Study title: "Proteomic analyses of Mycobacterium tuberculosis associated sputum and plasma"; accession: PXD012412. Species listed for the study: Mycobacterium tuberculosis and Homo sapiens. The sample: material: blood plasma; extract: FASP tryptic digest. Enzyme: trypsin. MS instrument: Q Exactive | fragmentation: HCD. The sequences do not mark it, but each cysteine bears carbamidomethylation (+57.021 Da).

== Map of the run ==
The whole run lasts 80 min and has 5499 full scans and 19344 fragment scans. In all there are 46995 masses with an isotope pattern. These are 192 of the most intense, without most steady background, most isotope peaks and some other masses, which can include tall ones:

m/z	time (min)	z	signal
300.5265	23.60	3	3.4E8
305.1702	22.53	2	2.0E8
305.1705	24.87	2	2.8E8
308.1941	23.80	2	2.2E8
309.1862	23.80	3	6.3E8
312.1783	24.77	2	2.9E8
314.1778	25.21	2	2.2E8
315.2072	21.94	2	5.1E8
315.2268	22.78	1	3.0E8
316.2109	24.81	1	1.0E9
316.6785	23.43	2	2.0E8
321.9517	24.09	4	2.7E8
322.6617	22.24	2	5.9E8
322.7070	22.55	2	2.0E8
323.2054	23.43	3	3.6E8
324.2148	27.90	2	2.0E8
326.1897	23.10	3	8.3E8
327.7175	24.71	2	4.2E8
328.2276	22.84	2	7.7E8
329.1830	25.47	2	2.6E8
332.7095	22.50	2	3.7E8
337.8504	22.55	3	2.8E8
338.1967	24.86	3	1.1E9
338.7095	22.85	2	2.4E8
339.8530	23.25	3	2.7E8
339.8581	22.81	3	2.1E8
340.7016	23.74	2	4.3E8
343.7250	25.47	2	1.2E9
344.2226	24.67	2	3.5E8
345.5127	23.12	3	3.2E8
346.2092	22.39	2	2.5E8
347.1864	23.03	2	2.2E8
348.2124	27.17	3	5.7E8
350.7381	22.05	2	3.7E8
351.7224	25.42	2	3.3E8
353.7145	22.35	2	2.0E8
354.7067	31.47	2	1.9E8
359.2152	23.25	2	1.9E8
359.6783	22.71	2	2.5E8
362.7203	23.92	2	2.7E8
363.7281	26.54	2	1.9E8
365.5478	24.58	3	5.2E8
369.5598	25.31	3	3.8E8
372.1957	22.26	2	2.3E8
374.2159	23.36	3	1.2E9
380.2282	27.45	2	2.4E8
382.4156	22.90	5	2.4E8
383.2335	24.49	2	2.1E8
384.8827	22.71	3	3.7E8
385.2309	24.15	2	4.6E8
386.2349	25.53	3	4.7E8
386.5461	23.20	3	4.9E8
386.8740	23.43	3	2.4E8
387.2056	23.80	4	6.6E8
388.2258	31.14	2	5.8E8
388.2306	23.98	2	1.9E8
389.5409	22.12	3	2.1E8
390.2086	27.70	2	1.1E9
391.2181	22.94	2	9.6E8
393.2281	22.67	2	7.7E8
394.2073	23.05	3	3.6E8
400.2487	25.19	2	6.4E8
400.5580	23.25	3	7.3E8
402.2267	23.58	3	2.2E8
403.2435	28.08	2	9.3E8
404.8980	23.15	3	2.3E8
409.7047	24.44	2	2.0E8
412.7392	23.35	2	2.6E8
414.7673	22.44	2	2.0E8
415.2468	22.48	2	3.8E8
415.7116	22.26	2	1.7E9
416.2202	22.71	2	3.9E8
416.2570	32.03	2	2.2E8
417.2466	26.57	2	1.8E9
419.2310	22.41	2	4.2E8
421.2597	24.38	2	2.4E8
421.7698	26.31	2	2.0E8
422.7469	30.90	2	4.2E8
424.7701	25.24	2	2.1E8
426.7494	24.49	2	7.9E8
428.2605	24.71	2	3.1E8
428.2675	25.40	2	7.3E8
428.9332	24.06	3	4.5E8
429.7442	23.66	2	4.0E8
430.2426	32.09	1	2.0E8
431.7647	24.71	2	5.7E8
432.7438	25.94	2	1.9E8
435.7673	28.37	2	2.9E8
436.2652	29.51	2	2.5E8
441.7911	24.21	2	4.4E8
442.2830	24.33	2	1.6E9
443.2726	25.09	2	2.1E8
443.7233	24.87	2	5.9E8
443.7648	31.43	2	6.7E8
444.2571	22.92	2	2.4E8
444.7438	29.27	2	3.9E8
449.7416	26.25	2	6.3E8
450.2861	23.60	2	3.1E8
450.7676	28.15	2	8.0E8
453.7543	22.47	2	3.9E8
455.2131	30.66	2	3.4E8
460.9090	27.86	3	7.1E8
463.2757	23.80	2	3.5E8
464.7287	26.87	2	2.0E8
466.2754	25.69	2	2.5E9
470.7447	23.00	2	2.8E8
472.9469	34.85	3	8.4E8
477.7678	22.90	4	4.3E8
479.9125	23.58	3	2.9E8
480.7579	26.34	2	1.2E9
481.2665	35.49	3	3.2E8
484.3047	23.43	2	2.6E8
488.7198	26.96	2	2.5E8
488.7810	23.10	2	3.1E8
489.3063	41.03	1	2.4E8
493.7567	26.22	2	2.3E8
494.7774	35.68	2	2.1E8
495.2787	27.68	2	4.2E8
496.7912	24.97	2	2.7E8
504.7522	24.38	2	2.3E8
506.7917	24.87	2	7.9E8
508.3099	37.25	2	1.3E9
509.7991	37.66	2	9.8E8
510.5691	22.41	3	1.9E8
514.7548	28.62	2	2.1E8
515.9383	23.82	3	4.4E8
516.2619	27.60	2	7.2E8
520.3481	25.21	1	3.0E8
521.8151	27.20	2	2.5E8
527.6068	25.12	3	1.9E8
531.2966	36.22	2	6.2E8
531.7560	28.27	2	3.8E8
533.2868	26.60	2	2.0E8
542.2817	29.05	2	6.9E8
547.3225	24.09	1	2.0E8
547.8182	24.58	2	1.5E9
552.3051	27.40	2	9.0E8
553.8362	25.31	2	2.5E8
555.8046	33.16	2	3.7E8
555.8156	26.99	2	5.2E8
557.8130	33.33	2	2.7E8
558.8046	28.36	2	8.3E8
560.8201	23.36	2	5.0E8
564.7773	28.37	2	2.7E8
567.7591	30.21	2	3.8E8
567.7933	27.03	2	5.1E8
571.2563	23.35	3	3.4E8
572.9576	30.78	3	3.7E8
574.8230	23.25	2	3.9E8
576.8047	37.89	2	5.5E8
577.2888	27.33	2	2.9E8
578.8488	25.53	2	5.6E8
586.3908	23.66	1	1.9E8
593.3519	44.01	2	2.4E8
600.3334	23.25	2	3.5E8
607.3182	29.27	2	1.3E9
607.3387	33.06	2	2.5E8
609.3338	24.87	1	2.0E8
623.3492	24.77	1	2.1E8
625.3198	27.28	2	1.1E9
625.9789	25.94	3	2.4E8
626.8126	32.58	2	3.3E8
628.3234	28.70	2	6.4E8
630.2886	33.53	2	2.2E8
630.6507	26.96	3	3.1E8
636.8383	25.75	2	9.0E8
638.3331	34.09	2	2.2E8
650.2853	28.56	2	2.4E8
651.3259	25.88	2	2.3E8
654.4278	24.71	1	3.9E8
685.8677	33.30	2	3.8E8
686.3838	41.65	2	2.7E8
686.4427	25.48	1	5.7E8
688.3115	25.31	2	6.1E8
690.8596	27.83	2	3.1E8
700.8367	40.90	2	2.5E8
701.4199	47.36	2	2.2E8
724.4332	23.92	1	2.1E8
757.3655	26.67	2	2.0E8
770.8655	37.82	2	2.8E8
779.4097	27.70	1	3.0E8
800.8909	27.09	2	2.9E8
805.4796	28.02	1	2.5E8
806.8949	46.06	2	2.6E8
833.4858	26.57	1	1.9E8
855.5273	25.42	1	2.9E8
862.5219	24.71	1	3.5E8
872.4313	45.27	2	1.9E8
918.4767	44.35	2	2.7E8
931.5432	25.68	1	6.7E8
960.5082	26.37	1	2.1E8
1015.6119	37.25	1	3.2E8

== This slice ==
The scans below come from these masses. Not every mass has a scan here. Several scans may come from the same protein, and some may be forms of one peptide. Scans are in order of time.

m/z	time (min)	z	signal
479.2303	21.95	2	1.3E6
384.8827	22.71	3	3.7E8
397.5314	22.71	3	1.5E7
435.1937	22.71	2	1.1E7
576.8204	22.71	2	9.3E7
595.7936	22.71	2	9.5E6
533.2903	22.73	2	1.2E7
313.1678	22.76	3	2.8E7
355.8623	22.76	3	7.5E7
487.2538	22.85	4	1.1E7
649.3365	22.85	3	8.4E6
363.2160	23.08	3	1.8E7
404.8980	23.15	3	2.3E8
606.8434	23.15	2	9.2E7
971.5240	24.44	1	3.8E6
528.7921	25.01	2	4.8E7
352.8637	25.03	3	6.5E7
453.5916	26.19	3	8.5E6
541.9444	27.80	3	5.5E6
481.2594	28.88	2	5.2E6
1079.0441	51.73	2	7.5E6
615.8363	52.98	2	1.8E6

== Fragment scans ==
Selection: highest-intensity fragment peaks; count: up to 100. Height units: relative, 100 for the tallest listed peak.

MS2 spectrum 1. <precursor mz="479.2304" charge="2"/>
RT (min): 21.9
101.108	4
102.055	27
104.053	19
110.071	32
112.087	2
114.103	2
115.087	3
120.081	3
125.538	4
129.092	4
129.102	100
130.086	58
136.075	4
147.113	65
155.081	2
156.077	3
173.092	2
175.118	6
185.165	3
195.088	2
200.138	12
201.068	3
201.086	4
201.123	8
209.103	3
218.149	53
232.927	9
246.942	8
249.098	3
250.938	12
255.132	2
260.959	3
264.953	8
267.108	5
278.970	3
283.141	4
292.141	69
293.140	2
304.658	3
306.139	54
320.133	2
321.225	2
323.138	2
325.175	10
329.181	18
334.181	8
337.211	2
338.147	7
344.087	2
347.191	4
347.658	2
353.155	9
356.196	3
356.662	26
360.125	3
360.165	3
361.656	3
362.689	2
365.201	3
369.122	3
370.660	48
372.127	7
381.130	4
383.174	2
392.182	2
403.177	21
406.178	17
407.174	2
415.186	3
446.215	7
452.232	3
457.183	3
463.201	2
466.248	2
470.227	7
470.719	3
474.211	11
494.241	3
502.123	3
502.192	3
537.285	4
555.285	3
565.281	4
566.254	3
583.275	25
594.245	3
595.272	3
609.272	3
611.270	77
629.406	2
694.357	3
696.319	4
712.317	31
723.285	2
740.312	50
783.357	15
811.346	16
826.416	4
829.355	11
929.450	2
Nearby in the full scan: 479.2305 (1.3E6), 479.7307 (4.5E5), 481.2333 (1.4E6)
Fragment matches: 101.108 is imm(K); 102.055 is imm(E); 104.053 is imm(M); 110.071 is imm(H); 112.087 is imm(R-NH3); 129.102 is y1-H2O; 130.086 is y1-NH3; 147.113 is y1; 173.092 is int. EA-CO; 200.138 is y2-H2O; 201.086 is int. EA; 201.123 is y2-NH3; 209.103 is int. AH; 218.149 is y2; 249.098 is int. HE-H2O; 267.108 is int. HE; 306.139 is b5²⁺; 320.133 is int. AHE-H2O; 329.181 is y3-H2O; 338.147 is int. AHE; 347.191 is y3; 356.196 is y6²⁺; 361.656 is b6-H2O²⁺; 365.201 is int. RAH; 370.660 is b6²⁺; 403.177 is b3; 406.178 is b7²⁺; 446.215 is a4; 457.183 is b4-NH3; 470.227 is p-H2O²⁺; 470.719 is p-NH3²⁺; 474.211 is b4; 555.285 is y5; 583.275 is a5; 594.245 is b5-NH3; 611.270 is b5; 694.357 is y6-NH3; 712.317 is a6; 723.285 is b6-NH3; 740.312 is b6; 783.357 is a7; 811.346 is b7; 826.416 is y7
Potential peptides:
#1 MDRAHEAK | 0.99

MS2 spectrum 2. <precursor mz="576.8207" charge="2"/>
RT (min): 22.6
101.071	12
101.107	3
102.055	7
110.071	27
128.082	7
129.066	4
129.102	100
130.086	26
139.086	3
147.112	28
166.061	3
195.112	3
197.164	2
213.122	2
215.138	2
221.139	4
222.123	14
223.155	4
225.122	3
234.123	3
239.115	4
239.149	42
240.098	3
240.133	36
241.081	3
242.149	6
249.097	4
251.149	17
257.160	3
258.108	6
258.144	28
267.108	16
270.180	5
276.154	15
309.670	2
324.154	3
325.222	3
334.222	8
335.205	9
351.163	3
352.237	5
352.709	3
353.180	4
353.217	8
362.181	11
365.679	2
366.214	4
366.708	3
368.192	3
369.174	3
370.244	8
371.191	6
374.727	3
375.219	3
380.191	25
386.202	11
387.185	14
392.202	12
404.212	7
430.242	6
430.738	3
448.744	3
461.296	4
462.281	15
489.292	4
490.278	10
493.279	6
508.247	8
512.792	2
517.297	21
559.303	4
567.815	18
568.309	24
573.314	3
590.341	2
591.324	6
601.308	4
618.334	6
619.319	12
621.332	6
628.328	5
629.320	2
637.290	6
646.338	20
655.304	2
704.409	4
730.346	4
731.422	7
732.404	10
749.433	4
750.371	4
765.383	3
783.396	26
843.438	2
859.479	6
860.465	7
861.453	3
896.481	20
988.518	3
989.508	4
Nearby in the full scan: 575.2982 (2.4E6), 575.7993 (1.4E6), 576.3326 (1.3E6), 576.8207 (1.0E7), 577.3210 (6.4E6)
Fragment matches: 101.071 is a1; 101.107 is imm(K); 102.055 is imm(E); 110.071 is imm(H); 129.102 is y1-H2O; 130.086 is y1-NH3; 147.112 is y1; 223.155 is int. LH-CO; 239.115 is int. HE-CO; 239.149 is b2-H2O; 240.098 is int. QE-H2O; 240.133 is b2-NH3; 242.149 is int. LQ; 249.097 is int. HE-H2O; 251.149 is int. LH; 257.160 is b2; 258.108 is int. QE; 258.144 is y2-H2O; 267.108 is int. HE; 276.154 is y2; 309.670 is b5-H2O²⁺; 352.237 is b3-H2O; 353.180 is int. ELQ-H2O; 353.217 is b3-NH3; 362.181 is int. LHE-H2O; 366.214 is b6-H2O²⁺; 366.708 is b6-NH3²⁺; 370.244 is b3; 371.191 is int. ELQ; 375.219 is b6²⁺; 380.191 is int. LHE; 386.202 is y3-H2O; 387.185 is y3-NH3; 392.202 is y6²⁺; 404.212 is y3; 430.242 is b7-H2O²⁺; 430.738 is b7-NH3²⁺; 448.744 is y7²⁺; 489.292 is b4-H2O; 490.278 is b4-NH3; 493.279 is int. LHEL; 508.247 is int. HELQ; 512.792 is y8²⁺; 517.297 is y4; 567.815 is p-H2O²⁺; 568.309 is p-NH3²⁺; 618.334 is b5-H2O; 619.319 is b5-NH3; 628.328 is y5-H2O; 646.338 is y5; 731.422 is b6-H2O; 732.404 is b6-NH3; 749.433 is b6; 765.383 is y6-H2O; 783.396 is y6; 859.479 is b7-H2O; 860.465 is b7-NH3; 896.481 is y7; 988.518 is b8-H2O; 989.508 is b8-NH3
Potential peptides:
#1 QKLHELQEK | 0.99

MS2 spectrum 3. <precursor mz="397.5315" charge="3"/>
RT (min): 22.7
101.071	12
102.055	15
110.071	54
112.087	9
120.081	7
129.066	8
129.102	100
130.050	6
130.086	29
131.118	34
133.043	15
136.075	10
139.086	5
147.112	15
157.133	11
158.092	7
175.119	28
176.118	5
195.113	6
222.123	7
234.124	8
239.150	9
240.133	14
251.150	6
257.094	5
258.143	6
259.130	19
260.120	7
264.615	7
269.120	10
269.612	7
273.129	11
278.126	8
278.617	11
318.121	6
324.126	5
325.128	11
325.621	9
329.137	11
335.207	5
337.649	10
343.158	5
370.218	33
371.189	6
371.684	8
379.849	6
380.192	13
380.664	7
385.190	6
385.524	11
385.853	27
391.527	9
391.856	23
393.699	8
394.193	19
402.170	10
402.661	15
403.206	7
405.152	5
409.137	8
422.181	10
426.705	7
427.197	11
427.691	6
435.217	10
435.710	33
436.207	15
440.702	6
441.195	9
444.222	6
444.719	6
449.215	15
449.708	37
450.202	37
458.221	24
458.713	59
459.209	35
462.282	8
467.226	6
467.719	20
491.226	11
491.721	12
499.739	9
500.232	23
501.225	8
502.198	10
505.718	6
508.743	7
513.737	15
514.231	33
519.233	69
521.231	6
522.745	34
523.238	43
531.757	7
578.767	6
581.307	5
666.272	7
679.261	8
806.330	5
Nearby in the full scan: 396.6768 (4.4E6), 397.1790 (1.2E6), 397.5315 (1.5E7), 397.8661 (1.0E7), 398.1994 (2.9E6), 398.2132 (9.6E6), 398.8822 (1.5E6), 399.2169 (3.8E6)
Compared with scan 2, the neutral mass is about 37.95 Da heavier. The peaks in common include scan 2's y1. Shifted by that mass, divided by the ion's charge: scan 2's b6²⁺ to 394.193, y7²⁺ to 467.719.
Fragment matches: 101.071 is a1; 102.055 is imm(E); 110.071 is imm(H); 120.081 is b2-H2O²⁺; 129.102 is y1-H2O; 130.086 is y1-NH3; 147.112 is y1; 239.150 is b2-H2O; 240.133 is b2-NH3; 258.143 is y2-H2O; 259.130 is y2-NH3; 329.137 is b5-NH3²⁺; 337.649 is b5²⁺; 371.189 is int. LQE; 385.190 is b6-H2O²⁺; 391.527 is p-H2O³⁺; 391.856 is p-NH3³⁺; 394.193 is b6²⁺; 402.170 is y6-H2O²⁺; 402.661 is y6-NH3²⁺; 409.137 is int. E[Cation:Ca]LQ; 449.215 is b7-H2O²⁺; 449.708 is b7-NH3²⁺; 458.221 is b7²⁺; 458.713 is y7-H2O²⁺; 459.209 is y7-NH3²⁺; 467.719 is y7²⁺; 513.737 is b8-H2O²⁺; 514.231 is b8-NH3²⁺; 522.745 is b8²⁺; 666.272 is y5-H2O
Potential peptides:
#1 QKLHELQEK, carrying a calcium ion in place of two protons (+37.947 Da) at an undetermined site | 0.90

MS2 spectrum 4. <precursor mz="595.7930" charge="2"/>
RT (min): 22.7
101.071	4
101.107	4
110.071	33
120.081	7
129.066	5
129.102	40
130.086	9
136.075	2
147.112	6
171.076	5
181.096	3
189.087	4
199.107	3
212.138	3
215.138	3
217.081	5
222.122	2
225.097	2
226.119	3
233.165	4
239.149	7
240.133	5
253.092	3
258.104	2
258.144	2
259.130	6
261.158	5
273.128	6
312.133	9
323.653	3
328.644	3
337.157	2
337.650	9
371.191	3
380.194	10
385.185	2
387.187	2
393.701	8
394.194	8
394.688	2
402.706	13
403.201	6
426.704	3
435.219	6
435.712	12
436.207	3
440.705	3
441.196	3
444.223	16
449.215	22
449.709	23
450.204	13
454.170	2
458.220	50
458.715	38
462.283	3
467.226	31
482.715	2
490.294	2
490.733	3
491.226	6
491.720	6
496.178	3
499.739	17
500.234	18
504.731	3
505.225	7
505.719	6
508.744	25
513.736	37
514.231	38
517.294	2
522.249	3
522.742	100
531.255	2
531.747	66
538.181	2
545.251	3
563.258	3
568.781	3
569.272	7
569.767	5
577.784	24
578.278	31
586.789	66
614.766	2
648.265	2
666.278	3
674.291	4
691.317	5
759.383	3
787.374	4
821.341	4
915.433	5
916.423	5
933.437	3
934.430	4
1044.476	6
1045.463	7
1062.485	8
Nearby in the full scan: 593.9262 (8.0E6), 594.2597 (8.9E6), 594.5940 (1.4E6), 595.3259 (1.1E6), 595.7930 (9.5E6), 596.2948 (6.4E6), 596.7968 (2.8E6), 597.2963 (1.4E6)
Same neutral mass and time as scan 3, whose b5²⁺, b6²⁺, b7²⁺ and b8²⁺ recur. So it is probably the same peptide, although on its own this scan gives no match.
Fragment matches: no ion series assigned
Potential peptides: none found

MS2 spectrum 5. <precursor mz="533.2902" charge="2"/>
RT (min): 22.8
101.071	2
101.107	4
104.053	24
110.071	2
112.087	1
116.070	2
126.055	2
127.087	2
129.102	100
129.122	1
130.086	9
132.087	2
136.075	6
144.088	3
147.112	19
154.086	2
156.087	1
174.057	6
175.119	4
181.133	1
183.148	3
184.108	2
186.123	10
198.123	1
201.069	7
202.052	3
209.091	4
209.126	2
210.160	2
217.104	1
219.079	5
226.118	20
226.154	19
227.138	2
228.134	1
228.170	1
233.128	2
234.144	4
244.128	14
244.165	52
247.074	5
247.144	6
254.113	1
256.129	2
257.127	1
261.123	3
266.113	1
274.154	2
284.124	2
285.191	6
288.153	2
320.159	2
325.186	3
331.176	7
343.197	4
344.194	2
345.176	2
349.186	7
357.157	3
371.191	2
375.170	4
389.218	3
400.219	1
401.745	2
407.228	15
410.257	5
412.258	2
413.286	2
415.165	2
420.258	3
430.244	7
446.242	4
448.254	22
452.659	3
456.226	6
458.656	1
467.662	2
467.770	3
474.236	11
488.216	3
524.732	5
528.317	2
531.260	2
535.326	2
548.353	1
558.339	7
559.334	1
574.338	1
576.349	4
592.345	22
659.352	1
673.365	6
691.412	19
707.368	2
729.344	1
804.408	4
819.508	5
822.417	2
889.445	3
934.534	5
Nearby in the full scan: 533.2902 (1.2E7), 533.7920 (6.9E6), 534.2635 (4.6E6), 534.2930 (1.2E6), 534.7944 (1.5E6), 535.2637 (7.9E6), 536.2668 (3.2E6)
Fragment matches: 101.107 is imm(K); 104.053 is imm(M); 129.102 is y1-H2O; 130.086 is y1-NH3; 136.075 is imm(Y); 147.112 is y1; 219.079 is a2; 226.154 is y2-H2O; 227.138 is y2-NH3; 244.165 is y2; 247.074 is b2; 257.127 is b5-H2O²⁺; 285.191 is int. KVG; 343.197 is int. DKV; 349.186 is int. GKY; 357.157 is b3-H2O; 375.170 is b3; 389.218 is y3-H2O; 400.219 is int. DKVG; 401.745 is y7-NH3²⁺; 407.228 is y3; 410.257 is y7²⁺; 413.286 is int. KVGK; 446.242 is a4; 448.254 is int. VGKY; 456.226 is b4-H2O; 467.770 is y8²⁺; 474.236 is b4; 531.260 is b5; 535.326 is y4; 592.345 is y5; 659.352 is b6; 691.412 is y6; 804.408 is b7-H2O; 819.508 is y7; 822.417 is b7; 934.534 is y8
Potential peptides:
#1 MDKVGKYPK | 0.99

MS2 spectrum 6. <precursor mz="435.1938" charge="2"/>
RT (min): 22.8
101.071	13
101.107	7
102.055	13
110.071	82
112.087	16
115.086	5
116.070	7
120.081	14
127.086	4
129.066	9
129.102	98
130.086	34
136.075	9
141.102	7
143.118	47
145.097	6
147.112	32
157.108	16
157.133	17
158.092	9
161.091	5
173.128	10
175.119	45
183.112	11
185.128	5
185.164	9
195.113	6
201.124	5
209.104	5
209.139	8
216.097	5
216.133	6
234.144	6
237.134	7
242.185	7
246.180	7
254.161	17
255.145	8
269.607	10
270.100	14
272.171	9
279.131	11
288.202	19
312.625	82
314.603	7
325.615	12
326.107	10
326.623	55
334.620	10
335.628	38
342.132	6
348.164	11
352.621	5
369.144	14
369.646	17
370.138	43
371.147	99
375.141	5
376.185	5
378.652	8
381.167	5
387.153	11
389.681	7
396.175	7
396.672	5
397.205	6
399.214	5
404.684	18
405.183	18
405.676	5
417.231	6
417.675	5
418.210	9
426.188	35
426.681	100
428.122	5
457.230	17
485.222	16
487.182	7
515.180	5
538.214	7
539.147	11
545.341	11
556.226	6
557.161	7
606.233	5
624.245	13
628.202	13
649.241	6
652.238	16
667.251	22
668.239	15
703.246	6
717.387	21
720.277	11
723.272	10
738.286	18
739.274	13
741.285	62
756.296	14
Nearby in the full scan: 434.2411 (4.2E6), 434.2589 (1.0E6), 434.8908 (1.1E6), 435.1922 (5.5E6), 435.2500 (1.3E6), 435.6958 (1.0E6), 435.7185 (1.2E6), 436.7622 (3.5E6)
Fragment matches: 101.107 is imm(K); 110.071 is imm(H); 129.102 is y1-H2O; 130.086 is y1-NH3; 136.075 is imm(Y); 147.112 is y1; 157.133 is a2; 185.128 is b2; 201.124 is y2-NH3; 326.623 is b5²⁺; 334.620 is y5-NH3²⁺; 369.646 is y6-H2O²⁺; 370.138 is y6-NH3²⁺; 378.652 is y6²⁺; 426.188 is p-H2O²⁺; 426.681 is p-NH3²⁺; 487.182 is a4; 515.180 is b4; 624.245 is a5; 652.238 is b5; 667.251 is y5-H2O; 668.239 is y5-NH3; 723.272 is b6; 738.286 is y6-H2O; 739.274 is y6-NH3; 756.296 is y6
Potential peptides:
#1 LAEYHAK with a calcium ion in place of two protons (+37.947 Da); the site is not settled | 0.90

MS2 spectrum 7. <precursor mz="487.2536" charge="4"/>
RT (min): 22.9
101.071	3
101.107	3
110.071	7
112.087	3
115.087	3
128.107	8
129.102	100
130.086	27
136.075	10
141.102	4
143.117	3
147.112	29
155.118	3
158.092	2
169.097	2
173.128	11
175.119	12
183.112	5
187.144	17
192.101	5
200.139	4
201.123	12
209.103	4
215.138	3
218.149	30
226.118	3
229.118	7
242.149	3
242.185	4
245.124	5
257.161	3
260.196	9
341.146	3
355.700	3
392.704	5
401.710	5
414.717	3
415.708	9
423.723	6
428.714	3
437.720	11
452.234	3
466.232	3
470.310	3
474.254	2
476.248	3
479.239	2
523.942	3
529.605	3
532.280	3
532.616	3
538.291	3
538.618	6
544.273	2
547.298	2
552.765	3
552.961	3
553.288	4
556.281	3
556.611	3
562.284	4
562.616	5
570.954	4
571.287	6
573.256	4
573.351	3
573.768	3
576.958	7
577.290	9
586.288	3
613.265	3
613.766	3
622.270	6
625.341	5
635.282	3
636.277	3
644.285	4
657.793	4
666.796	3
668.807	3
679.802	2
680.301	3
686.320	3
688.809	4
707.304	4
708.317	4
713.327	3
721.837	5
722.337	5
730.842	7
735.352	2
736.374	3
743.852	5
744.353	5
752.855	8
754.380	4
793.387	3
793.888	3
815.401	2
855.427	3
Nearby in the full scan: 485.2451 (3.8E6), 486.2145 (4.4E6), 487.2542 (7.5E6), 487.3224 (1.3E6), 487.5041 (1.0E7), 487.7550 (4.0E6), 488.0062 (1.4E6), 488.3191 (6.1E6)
Fragment matches: 101.071 is imm(Q); 101.107 is imm(K); 112.087 is imm(R-NH3); 129.102 is y1-H2O; 130.086 is y1-NH3; 147.112 is y1; 173.128 is a2; 183.112 is b2-H2O; 200.139 is y2-H2O; 201.123 is b2; 218.149 is y2; 341.146 is int. PQD; 428.714 is b8-H2O²⁺; 437.720 is b8²⁺; 479.239 is b9-H2O²⁺; 538.618 is b14³⁺; 552.765 is b10²⁺; 576.958 is b15³⁺; 577.290 is b15³⁺ isotope; 668.807 is y11²⁺; 743.852 is y13-H2O²⁺; 744.353 is y13-H2O²⁺ isotope; 752.855 is y13²⁺
Potential peptides:
#1 VTIKPAPETEKRPQDAK + a calcium ion in place of two protons (+37.947 Da) (site open) | 0.90

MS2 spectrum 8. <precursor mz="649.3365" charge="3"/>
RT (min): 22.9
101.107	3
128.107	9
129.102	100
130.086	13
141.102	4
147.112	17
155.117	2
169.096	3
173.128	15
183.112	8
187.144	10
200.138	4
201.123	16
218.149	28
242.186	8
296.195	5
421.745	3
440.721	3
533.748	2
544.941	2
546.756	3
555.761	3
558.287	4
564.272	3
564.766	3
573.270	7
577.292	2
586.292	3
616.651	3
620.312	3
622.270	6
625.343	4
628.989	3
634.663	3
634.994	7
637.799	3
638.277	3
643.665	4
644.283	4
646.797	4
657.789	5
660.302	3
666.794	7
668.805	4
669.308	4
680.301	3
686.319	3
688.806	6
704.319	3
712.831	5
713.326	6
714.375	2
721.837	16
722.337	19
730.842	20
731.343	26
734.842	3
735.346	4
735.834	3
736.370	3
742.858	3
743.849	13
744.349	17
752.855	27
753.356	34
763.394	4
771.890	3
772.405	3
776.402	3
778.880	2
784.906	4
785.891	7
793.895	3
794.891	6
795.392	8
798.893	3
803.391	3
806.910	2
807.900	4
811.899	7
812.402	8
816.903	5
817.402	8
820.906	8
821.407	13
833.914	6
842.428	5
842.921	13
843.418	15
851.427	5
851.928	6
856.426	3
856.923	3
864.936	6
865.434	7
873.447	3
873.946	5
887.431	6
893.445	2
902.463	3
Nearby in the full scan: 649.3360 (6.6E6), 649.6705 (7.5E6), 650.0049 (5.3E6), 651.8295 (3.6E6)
The same neutral mass as scan 7, in a different charge state and at about the same time. A modification may sit on another residue here, which would move the fragments between the two sites. Shared peaks include that scan's b2, y1, y2, y11²⁺ and y13²⁺.
Fragment matches: 101.107 is imm(K); 129.102 is y1-H2O; 130.086 is y1-NH3; 147.112 is y1; 173.128 is a2; 183.112 is b2-H2O; 200.138 is y2-H2O; 201.123 is b2; 218.149 is y2; 296.195 is b3-H2O; 421.745 is y7²⁺; 544.941 is y14³⁺; 546.756 is y9-H2O²⁺; 555.761 is y9²⁺; 558.287 is y5; 643.665 is p-NH3³⁺; 660.302 is y11-NH3²⁺; 668.805 is y11²⁺; 669.308 is y11²⁺ isotope; 743.849 is y13-H2O²⁺; 744.349 is y13-H2O²⁺ isotope; 752.855 is y13²⁺; 753.356 is y13²⁺ isotope; 807.900 is y14-H2O²⁺; 816.903 is y14²⁺; 817.402 is y14²⁺ isotope; 856.426 is b15-NH3²⁺; 856.923 is b15-NH3²⁺ isotope; 864.936 is b15²⁺; 865.434 is b15²⁺ isotope; 873.447 is y15²⁺; 873.946 is y15²⁺ isotope
Potential peptides:
#1 VTIKPAPETEKRPQDAK and a calcium ion in place of two protons (+37.947 Da), position not fixed by the fragments | 0.90

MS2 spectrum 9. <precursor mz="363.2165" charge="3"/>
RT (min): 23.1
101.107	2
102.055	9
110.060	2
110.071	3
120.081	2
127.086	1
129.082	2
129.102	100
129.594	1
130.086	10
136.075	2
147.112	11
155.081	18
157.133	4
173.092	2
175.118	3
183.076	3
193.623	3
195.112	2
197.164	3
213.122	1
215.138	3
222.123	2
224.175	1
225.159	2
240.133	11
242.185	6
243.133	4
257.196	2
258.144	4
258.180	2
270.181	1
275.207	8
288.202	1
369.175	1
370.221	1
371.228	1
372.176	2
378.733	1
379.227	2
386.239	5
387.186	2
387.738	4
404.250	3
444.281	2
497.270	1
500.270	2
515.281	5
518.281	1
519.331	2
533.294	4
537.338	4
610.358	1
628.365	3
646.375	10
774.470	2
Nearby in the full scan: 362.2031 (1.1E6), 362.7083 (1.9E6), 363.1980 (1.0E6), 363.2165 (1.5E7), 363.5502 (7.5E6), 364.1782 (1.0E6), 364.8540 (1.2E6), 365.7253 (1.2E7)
Fragment matches: 101.107 is imm(K); 102.055 is a1; 129.102 is y1-H2O; 129.594 is y2-NH3²⁺; 130.086 is y1-NH3; 147.112 is y1; 173.092 is a2; 183.076 is b2-H2O; 193.623 is y3-H2O²⁺; 213.122 is b4-NH3²⁺; 257.196 is y2-H2O; 258.144 is y4-H2O²⁺; 258.180 is y2-NH3; 275.207 is y2; 369.175 is int. EEK-H2O; 371.228 is int. KLE; 372.176 is int. LEE; 378.733 is y6-H2O²⁺; 379.227 is y6-NH3²⁺; 386.239 is y3-H2O; 387.186 is int. EEK; 387.738 is y6²⁺; 404.250 is y3; 444.281 is y7²⁺; 500.270 is int. KLEE; 515.281 is y4-H2O; 533.294 is y4; 537.338 is b5-H2O; 628.365 is y5-H2O; 646.375 is y5; 774.470 is y6
Potential peptides:
#1 EALKLEEKK | 0.99

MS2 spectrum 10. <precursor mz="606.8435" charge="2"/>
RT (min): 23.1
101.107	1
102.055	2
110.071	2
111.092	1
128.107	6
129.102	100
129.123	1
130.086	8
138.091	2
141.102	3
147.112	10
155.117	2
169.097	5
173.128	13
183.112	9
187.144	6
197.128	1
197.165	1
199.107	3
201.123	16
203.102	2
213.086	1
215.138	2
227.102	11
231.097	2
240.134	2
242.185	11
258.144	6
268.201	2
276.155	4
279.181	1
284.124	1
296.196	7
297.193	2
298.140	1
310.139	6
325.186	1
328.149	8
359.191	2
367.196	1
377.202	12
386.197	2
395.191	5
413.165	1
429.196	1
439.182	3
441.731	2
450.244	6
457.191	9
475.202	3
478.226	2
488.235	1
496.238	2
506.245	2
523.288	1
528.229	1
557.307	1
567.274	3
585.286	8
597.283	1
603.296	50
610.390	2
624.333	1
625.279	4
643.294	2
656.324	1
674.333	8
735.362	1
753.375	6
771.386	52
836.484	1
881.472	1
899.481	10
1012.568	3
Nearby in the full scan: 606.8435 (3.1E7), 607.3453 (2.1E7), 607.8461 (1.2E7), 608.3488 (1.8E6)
Compared with scan 7, the neutral mass is about 733.31 Da lighter. Recurring here: that scan's b2 and y1. Shifted by that mass, divided by the ion's charge: scan 7's y13²⁺ to 386.197 (y7²⁺ here).
Fragment matches: 101.107 is imm(K); 102.055 is imm(E); 129.102 is y1-H2O; 130.086 is y1-NH3; 141.102 is int. PA-CO; 147.112 is y1; 169.097 is int. PA; 173.128 is a2; 183.112 is b2-H2O; 187.144 is int. TI-CO; 197.128 is int. TI-H2O; 199.107 is int. PE-CO; 201.123 is b2; 203.102 is int. ET-CO; 213.086 is int. ET-H2O; 215.138 is int. TI; 227.102 is int. PE; 231.097 is int. ET; 242.185 is int. IK; 258.144 is y2-H2O; 276.155 is y2; 296.196 is b3-H2O; 297.193 is int. KPA; 298.140 is int. APE; 310.139 is int. PET-H2O; 328.149 is int. PET; 359.191 is y3-H2O; 377.202 is y3; 386.197 is y7²⁺; 395.191 is int. PAPE; 441.731 is y8-NH3²⁺; 450.244 is y8²⁺; 457.191 is int. PETE; 488.235 is y4-H2O; 496.238 is int. PAPET; 506.245 is y4; 557.307 is y10²⁺; 585.286 is y5-H2O; 603.296 is y5; 610.390 is b6; 625.279 is int. PAPETE; 656.324 is y6-H2O; 674.333 is y6; 753.375 is y7-H2O; 771.386 is y7; 836.484 is b8; 881.472 is y8-H2O; 899.481 is y8; 1012.568 is y9
Potential peptides:
#1 VTIKPAPETEK | 0.99

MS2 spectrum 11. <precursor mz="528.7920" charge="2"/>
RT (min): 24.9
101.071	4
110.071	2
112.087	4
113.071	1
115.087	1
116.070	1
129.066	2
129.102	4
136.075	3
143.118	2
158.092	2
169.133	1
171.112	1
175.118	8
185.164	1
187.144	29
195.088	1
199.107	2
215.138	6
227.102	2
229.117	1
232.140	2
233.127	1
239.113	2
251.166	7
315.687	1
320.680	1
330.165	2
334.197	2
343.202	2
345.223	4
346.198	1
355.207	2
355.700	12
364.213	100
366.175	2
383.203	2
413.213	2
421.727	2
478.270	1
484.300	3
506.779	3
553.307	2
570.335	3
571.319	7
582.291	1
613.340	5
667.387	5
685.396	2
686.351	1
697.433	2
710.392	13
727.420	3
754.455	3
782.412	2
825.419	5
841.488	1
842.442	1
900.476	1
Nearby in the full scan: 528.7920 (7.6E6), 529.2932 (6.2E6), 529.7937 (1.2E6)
Fragment matches: 112.087 is imm(R-NH3); 143.118 is int. LG-CO; 158.092 is y1-NH3; 171.112 is int. LG; 175.118 is y1; 187.144 is a2; 199.107 is int. PE-CO; 215.138 is b2; 227.102 is int. PE; 229.117 is int. LD; 232.140 is y2; 251.166 is y4²⁺; 315.687 is y5²⁺; 330.165 is b3; 345.223 is y3; 355.207 is y6-H2O²⁺; 355.700 is y6-NH3²⁺; 364.213 is y6²⁺; 383.203 is int. PER; 413.213 is y7-NH3²⁺; 421.727 is y7²⁺; 478.270 is y8²⁺; 484.300 is y4-NH3; 553.307 is int. PERLG; 613.340 is y5-NH3; 710.392 is y6-NH3; 727.420 is y6; 825.419 is y7-NH3; 842.442 is y7
Potential peptides:
#1 TLDPERLGR | 0.99

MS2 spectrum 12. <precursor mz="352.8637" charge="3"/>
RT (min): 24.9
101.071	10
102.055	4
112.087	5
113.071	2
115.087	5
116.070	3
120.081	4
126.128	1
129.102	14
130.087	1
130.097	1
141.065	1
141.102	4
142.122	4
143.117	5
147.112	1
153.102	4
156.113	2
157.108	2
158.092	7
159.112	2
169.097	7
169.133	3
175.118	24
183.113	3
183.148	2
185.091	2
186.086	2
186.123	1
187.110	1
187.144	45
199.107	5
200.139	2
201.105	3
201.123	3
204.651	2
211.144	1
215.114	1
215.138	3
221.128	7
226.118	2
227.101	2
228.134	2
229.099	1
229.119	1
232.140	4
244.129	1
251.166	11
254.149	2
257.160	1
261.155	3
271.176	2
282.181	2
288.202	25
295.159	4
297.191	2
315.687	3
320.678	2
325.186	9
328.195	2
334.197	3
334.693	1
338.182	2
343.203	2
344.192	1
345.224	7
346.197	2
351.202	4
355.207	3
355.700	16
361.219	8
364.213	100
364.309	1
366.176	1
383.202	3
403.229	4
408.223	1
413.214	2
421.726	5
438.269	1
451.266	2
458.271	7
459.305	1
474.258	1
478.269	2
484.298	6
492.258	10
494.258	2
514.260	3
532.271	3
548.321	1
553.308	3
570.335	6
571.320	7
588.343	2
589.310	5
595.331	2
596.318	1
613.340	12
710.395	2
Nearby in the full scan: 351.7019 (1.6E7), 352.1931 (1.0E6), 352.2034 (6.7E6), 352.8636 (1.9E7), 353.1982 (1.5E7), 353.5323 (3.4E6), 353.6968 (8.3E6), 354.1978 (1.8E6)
Same neutral mass as scan 11, in a different charge state and at about the same time. The peaks in common include scan 11's y1, y2, y3, y4²⁺, y5²⁺, y6²⁺, y7²⁺ and y8²⁺.
Fragment matches: 102.055 is imm(E); 112.087 is imm(R-NH3); 157.108 is y1-H2O; 158.092 is y1-NH3; 175.118 is y1; 187.144 is a2; 199.107 is int. PE-CO; 201.123 is int. LD-CO; 215.114 is y2-NH3; 215.138 is b2; 227.101 is int. PE; 229.119 is int. LD; 232.140 is y2; 251.166 is y4²⁺; 315.687 is y5²⁺; 328.195 is y3-NH3; 345.224 is y3; 355.207 is y6-H2O²⁺; 355.700 is y6-NH3²⁺; 364.213 is y6²⁺; 383.202 is int. PER; 413.214 is y7-NH3²⁺; 421.726 is y7²⁺; 478.269 is y8²⁺; 484.298 is y4-NH3; 553.308 is int. PERLG; 613.340 is y5-NH3; 710.395 is y6-NH3
Potential peptides:
#1 TLDPERLGR | 0.99

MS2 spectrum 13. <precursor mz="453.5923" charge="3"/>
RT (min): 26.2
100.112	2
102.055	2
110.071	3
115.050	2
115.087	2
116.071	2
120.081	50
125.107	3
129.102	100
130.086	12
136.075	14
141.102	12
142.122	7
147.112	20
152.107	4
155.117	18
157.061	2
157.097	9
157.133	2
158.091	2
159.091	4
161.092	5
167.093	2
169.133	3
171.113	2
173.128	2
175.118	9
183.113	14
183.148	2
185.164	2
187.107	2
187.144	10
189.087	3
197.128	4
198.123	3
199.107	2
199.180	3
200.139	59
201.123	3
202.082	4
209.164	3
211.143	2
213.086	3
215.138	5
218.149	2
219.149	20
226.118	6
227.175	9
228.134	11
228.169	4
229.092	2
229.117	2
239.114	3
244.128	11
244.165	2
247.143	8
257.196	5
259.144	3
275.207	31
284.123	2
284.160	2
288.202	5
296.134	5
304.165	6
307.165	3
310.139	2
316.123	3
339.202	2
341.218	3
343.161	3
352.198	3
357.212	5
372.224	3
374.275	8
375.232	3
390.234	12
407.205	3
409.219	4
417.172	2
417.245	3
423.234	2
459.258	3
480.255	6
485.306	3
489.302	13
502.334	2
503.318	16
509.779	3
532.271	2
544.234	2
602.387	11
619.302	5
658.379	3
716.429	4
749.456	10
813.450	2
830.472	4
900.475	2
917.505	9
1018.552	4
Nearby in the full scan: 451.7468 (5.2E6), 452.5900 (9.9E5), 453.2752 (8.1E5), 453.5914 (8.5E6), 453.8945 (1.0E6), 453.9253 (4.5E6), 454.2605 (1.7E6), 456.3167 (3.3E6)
Fragment matches: 129.102 is y1-H2O; 130.086 is y1-NH3; 147.112 is y1; 200.139 is a2; 228.134 is b2; 257.196 is y2-H2O; 275.207 is y2; 316.123 is int. SNN; 341.218 is b3; 343.161 is int. NID; 374.275 is y3; 417.172 is int. TSNN; 459.258 is y8²⁺; 489.302 is y4; 509.779 is y9²⁺; 602.387 is y5; 716.429 is y6; 813.450 is y7-NH3; 830.472 is y7; 900.475 is y8-NH3; 917.505 is y8; 1018.552 is y9
Potential peptides:
#1 NILTSNNIDVKK | 0.99

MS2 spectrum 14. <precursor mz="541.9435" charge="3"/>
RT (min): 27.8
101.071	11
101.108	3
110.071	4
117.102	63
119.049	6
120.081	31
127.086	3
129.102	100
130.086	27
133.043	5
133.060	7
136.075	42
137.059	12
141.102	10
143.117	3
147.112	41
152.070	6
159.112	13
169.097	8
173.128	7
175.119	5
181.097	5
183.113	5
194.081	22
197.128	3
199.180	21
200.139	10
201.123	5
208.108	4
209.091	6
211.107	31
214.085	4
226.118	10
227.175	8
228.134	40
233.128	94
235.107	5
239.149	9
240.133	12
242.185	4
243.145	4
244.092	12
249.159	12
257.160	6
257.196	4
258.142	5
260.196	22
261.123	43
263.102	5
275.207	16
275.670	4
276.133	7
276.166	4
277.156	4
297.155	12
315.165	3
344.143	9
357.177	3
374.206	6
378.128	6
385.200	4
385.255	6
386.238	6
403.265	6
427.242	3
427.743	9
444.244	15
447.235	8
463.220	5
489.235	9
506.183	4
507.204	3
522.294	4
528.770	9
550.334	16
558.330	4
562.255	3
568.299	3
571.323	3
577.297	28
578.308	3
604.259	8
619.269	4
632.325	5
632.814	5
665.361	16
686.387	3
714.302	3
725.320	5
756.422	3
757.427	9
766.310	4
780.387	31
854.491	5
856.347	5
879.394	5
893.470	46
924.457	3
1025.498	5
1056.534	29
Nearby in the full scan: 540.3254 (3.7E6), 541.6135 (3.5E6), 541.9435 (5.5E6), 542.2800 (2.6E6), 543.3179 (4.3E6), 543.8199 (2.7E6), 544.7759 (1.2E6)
Fragment matches: no ion series assigned
Potential peptides: unassigned

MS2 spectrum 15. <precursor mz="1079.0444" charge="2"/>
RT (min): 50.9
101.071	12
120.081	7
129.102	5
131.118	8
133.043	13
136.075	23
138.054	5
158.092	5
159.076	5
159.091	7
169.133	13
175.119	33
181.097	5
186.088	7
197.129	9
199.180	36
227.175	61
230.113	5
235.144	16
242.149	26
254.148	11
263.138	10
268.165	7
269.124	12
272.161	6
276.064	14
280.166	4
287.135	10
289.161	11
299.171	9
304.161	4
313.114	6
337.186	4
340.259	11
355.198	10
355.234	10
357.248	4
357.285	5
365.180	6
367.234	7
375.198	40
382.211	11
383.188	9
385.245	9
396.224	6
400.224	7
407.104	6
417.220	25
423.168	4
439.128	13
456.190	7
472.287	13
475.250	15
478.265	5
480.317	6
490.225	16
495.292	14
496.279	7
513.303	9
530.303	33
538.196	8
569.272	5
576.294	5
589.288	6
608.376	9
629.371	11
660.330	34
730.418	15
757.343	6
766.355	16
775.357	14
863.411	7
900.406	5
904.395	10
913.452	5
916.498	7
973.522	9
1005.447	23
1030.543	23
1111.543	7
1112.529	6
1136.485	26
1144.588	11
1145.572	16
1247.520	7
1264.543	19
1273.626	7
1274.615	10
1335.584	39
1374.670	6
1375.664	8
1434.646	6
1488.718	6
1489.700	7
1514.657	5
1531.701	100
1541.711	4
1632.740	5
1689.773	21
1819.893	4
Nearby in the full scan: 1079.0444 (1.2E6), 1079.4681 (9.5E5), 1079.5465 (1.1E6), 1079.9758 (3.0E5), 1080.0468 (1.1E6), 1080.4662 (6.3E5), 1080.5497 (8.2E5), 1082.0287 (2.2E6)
Fragment matches: 101.071 is imm(Q); 158.092 is y1-NH3; 159.076 is int. GT; 169.133 is int. PV-CO; 175.119 is y1; 186.088 is int. QG; 197.129 is int. PV; 199.180 is a2; 227.175 is b2; 242.149 is int. LQ; 268.165 is int. PVA; 287.135 is y2-NH3; 299.171 is int. LQG; 304.161 is y2; 340.259 is b3; 355.198 is int. GTPV; 355.234 is int. LLQ; 375.198 is y3; 396.224 is int. PVAQ; 490.225 is y4; 589.288 is y5; 608.376 is b6-H2O; 660.330 is y6; 757.343 is y7-H2O; 766.355 is y14²⁺; 775.357 is y7; 900.406 is y17-H2O²⁺; 904.395 is y8; 1005.447 is y9; 1136.485 is y10; 1247.520 is y11-NH3; 1264.543 is y11; 1335.584 is y12; 1434.646 is y13; 1531.701 is y14; 1632.740 is y15; 1689.773 is y16
Potential peptides:
#1 ILLQGTPVAQMTEDAVDAER | 0.99

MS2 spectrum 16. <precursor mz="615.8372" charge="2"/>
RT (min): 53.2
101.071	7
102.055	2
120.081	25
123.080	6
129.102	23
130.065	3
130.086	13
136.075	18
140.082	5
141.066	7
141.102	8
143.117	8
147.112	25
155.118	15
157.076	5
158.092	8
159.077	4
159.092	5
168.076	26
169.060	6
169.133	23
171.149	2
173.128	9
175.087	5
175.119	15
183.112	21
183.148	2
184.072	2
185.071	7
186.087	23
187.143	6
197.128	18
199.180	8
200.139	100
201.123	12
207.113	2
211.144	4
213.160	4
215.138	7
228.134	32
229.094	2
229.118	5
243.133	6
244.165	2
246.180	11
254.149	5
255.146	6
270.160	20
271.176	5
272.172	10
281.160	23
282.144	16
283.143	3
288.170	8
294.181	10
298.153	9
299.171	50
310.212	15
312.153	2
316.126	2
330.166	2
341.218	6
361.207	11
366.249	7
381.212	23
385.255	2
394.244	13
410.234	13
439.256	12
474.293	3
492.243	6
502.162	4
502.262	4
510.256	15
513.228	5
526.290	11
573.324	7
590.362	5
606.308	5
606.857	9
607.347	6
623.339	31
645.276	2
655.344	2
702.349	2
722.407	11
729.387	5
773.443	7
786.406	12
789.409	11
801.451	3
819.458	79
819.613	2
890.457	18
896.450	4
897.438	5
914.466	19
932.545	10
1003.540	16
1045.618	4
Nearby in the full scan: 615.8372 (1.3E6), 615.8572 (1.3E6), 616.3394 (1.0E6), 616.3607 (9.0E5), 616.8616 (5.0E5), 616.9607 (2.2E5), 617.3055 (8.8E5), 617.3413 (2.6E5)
Relative to scan 13, this peptide measures about 128.10 Da lighter. The peaks in common include scan 13's b2, b3 and y1. Shifted by that mass: that scan's y3 to 246.180 (y2 here), y4 to 361.207 (y3 here), y5 to 474.293 (y4 here), y8 to 789.409 (y7 here), y9 to 890.457 (y8 here).
Fragment matches: 129.102 is y1-H2O; 130.086 is y1-NH3; 147.112 is y1; 200.139 is a2; 228.134 is b2; 246.180 is y2; 316.126 is int. SNN; 341.218 is b3; 361.207 is y3; 474.293 is y4; 789.409 is y7; 890.457 is y8; 1003.540 is y9
Potential peptides:
#1 NILTSNNIDVK | 0.99
Likely interfering peptide: QGLLPVLESFK/2 at m/z 615.86, with 186.087 is b2; 294.181 is y2; 299.171 is b3; 381.212 is y3; 510.256 is y4; 623.339 is y5; 722.407 is y6; 819.458 is y7; 932.545 is y8

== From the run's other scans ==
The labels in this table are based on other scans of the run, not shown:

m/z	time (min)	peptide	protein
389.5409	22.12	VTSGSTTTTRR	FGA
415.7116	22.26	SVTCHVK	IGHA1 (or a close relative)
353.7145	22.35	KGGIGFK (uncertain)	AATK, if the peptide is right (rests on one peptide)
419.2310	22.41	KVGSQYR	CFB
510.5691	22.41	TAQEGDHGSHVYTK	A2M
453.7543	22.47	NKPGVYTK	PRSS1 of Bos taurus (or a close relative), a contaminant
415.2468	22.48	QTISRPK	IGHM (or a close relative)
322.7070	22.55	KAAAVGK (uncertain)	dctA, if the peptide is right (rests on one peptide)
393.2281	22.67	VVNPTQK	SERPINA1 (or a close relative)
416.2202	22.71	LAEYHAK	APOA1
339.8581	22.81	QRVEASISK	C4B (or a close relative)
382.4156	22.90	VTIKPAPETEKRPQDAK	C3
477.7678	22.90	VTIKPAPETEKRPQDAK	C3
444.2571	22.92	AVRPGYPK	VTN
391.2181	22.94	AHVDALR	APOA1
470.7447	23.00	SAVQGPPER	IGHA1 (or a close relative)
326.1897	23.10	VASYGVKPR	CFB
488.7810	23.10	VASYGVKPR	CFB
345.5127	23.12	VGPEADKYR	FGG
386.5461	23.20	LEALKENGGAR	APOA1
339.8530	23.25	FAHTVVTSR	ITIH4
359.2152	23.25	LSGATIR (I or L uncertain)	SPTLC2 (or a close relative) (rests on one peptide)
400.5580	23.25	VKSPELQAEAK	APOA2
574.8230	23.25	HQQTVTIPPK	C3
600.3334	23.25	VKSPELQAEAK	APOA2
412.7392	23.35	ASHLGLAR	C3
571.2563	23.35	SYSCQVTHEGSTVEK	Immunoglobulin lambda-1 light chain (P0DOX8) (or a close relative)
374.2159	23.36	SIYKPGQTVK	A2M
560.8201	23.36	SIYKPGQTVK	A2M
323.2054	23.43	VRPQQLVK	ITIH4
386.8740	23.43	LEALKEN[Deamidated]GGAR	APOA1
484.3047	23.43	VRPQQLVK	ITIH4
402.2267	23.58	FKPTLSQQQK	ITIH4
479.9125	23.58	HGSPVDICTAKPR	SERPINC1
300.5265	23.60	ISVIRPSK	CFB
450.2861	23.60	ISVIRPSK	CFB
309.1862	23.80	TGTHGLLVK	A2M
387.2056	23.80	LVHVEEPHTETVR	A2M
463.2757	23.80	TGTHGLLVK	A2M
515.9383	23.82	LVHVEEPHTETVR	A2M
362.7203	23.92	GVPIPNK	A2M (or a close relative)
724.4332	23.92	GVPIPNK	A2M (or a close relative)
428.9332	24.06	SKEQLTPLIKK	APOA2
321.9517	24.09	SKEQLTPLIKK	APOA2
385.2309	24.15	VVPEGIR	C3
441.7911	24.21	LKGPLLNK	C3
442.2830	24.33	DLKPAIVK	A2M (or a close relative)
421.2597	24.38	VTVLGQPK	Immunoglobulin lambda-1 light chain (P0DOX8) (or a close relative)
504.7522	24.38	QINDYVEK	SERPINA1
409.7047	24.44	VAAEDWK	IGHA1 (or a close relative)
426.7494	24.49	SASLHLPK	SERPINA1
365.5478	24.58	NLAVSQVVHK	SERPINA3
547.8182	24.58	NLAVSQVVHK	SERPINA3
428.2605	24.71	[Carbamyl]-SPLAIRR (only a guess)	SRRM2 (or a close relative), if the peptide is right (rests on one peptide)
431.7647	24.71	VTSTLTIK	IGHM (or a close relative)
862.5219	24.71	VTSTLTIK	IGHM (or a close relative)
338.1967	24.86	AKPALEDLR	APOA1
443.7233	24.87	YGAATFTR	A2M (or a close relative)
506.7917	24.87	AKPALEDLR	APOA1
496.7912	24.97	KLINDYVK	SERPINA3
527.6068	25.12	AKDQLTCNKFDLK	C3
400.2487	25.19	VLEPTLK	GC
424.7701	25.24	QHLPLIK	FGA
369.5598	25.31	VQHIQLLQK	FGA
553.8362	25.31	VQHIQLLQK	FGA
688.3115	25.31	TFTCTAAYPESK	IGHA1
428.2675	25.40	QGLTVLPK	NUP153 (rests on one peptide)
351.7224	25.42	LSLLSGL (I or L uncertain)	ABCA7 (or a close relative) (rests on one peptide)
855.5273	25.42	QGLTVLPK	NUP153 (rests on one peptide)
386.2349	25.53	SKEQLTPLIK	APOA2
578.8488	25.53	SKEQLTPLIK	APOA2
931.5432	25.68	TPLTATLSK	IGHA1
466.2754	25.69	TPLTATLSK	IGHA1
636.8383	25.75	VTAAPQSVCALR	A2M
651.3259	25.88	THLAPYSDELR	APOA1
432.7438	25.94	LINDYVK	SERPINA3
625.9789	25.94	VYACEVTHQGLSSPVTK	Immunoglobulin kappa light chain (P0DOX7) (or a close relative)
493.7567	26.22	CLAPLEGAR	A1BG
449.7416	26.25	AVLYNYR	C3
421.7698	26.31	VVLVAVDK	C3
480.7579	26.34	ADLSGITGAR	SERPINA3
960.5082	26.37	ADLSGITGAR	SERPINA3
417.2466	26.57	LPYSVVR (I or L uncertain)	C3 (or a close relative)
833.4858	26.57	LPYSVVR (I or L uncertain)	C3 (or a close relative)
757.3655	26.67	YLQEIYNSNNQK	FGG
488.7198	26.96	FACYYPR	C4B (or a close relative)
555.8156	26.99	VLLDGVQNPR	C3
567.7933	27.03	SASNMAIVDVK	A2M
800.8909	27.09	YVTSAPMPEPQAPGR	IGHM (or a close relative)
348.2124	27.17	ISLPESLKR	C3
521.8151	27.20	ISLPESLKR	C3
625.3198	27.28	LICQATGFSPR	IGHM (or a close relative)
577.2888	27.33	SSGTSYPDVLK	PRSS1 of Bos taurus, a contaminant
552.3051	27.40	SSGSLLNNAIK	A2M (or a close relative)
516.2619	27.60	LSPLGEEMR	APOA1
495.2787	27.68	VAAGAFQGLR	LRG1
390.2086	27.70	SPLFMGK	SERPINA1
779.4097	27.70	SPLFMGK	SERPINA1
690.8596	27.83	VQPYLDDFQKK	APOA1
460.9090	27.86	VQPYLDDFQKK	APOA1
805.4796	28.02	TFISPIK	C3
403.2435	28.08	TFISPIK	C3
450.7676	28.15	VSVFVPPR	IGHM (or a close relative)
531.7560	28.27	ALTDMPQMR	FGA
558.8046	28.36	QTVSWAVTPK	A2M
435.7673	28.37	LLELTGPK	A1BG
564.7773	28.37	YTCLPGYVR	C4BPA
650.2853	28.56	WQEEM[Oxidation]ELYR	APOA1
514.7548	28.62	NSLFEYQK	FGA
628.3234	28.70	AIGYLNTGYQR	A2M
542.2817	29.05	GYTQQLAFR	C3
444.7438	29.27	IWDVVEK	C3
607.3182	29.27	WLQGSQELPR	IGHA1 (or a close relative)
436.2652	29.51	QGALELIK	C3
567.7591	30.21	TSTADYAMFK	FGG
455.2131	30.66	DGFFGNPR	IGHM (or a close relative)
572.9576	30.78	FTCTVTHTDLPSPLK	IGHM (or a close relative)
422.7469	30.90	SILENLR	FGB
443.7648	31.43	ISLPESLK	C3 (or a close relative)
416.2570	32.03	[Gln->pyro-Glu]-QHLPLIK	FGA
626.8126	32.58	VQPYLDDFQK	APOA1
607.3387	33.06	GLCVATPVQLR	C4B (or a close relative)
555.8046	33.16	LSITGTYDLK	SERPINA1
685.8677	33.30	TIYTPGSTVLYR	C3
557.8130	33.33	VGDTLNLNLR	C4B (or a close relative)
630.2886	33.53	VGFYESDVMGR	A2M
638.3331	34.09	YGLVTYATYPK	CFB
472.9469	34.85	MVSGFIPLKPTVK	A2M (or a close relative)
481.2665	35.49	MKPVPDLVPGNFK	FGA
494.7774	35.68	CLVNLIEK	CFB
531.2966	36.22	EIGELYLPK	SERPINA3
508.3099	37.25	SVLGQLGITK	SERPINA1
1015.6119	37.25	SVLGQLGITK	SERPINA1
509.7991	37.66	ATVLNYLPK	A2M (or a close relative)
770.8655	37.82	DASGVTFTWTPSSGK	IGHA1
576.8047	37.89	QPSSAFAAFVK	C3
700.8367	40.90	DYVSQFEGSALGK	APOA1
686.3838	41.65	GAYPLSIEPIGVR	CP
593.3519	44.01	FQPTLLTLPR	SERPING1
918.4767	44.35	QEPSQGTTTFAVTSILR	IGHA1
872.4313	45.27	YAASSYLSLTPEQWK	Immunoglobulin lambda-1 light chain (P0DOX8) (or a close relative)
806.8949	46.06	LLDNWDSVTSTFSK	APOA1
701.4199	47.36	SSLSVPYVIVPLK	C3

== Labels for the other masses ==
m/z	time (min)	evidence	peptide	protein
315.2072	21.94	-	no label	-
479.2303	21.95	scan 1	MDRAHEAK	C3
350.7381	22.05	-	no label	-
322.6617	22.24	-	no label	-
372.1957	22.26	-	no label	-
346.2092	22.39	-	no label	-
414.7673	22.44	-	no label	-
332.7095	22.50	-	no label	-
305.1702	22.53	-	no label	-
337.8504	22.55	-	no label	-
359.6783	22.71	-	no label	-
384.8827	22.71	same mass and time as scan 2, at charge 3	QKLHELQEK	APOA1
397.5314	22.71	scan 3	QKLHELQEK + a calcium ion in place of two protons (+37.947 Da) (site open)	APOA1
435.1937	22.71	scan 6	LAEYHAK and a calcium ion in place of two protons (+37.947 Da), position not fixed by the fragments	APOA1
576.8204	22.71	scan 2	QKLHELQEK	APOA1
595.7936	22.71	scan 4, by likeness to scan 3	QKLHELQEK, carrying a calcium ion in place of two protons (+37.947 Da) at an undetermined site	APOA1
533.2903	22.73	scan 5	MDKVGKYPK	C3
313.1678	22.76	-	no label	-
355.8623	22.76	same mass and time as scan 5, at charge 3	MDKVGKYPK	C3
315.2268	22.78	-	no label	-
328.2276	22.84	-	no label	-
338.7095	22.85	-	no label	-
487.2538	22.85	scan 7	VTIKPAPETEKRPQDAK with a calcium ion in place of two protons (+37.947 Da) (unlocalised)	C3
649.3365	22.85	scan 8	VTIKPAPETEKRPQDAK plus a calcium ion in place of two protons (+37.947 Da), site not determined	C3
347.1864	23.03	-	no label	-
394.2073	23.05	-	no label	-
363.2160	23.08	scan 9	EALKLEEKK	C3
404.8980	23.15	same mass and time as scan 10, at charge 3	VTIKPAPETEK	C3
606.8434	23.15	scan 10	VTIKPAPETEK	C3
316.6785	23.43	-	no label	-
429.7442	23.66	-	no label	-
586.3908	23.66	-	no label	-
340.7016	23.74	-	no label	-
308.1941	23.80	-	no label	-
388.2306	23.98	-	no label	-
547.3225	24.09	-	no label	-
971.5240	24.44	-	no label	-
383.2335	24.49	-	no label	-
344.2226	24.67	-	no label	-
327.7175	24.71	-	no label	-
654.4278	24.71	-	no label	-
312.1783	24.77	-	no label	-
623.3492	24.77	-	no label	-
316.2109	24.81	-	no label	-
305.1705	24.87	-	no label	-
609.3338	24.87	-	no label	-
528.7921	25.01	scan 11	TLDPERLGR	C3
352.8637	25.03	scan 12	TLDPERLGR	C3
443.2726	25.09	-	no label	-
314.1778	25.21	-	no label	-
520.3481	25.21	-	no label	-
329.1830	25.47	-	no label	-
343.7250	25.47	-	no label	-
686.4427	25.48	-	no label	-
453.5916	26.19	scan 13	NILTSNNIDVKK	APOD
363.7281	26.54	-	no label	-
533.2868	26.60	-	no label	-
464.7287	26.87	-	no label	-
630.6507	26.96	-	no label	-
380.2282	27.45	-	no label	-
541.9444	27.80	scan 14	no label	-
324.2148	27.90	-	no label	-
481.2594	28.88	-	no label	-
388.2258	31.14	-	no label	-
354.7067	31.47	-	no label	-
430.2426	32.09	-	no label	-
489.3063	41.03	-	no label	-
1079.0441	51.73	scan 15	ILLQGTPVAQMTEDAVDAER	C3
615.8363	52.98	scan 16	NILTSNNIDVK	APOD

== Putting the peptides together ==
- Scans 1, 5, 7, 8, 9, 10, 11, 12 and 15: 7 peptides of Complement C3 (C3, P01024). These scans cover residues 479-486, 680-688, 946-954, 980-999, 1365-1381 and 1592-1600 of its 1663 residues.
- Scans 2, 3 and 6: 2 peptides of Apolipoprotein A-I (APOA1, P02647). These scans cover residues 156-164 and 213-219 of its 267 residues.
- Scans 13 and 16: 2 peptides of Apolipoprotein D (APOD, P05090). These scans cover residues 165-176 of its 189 residues.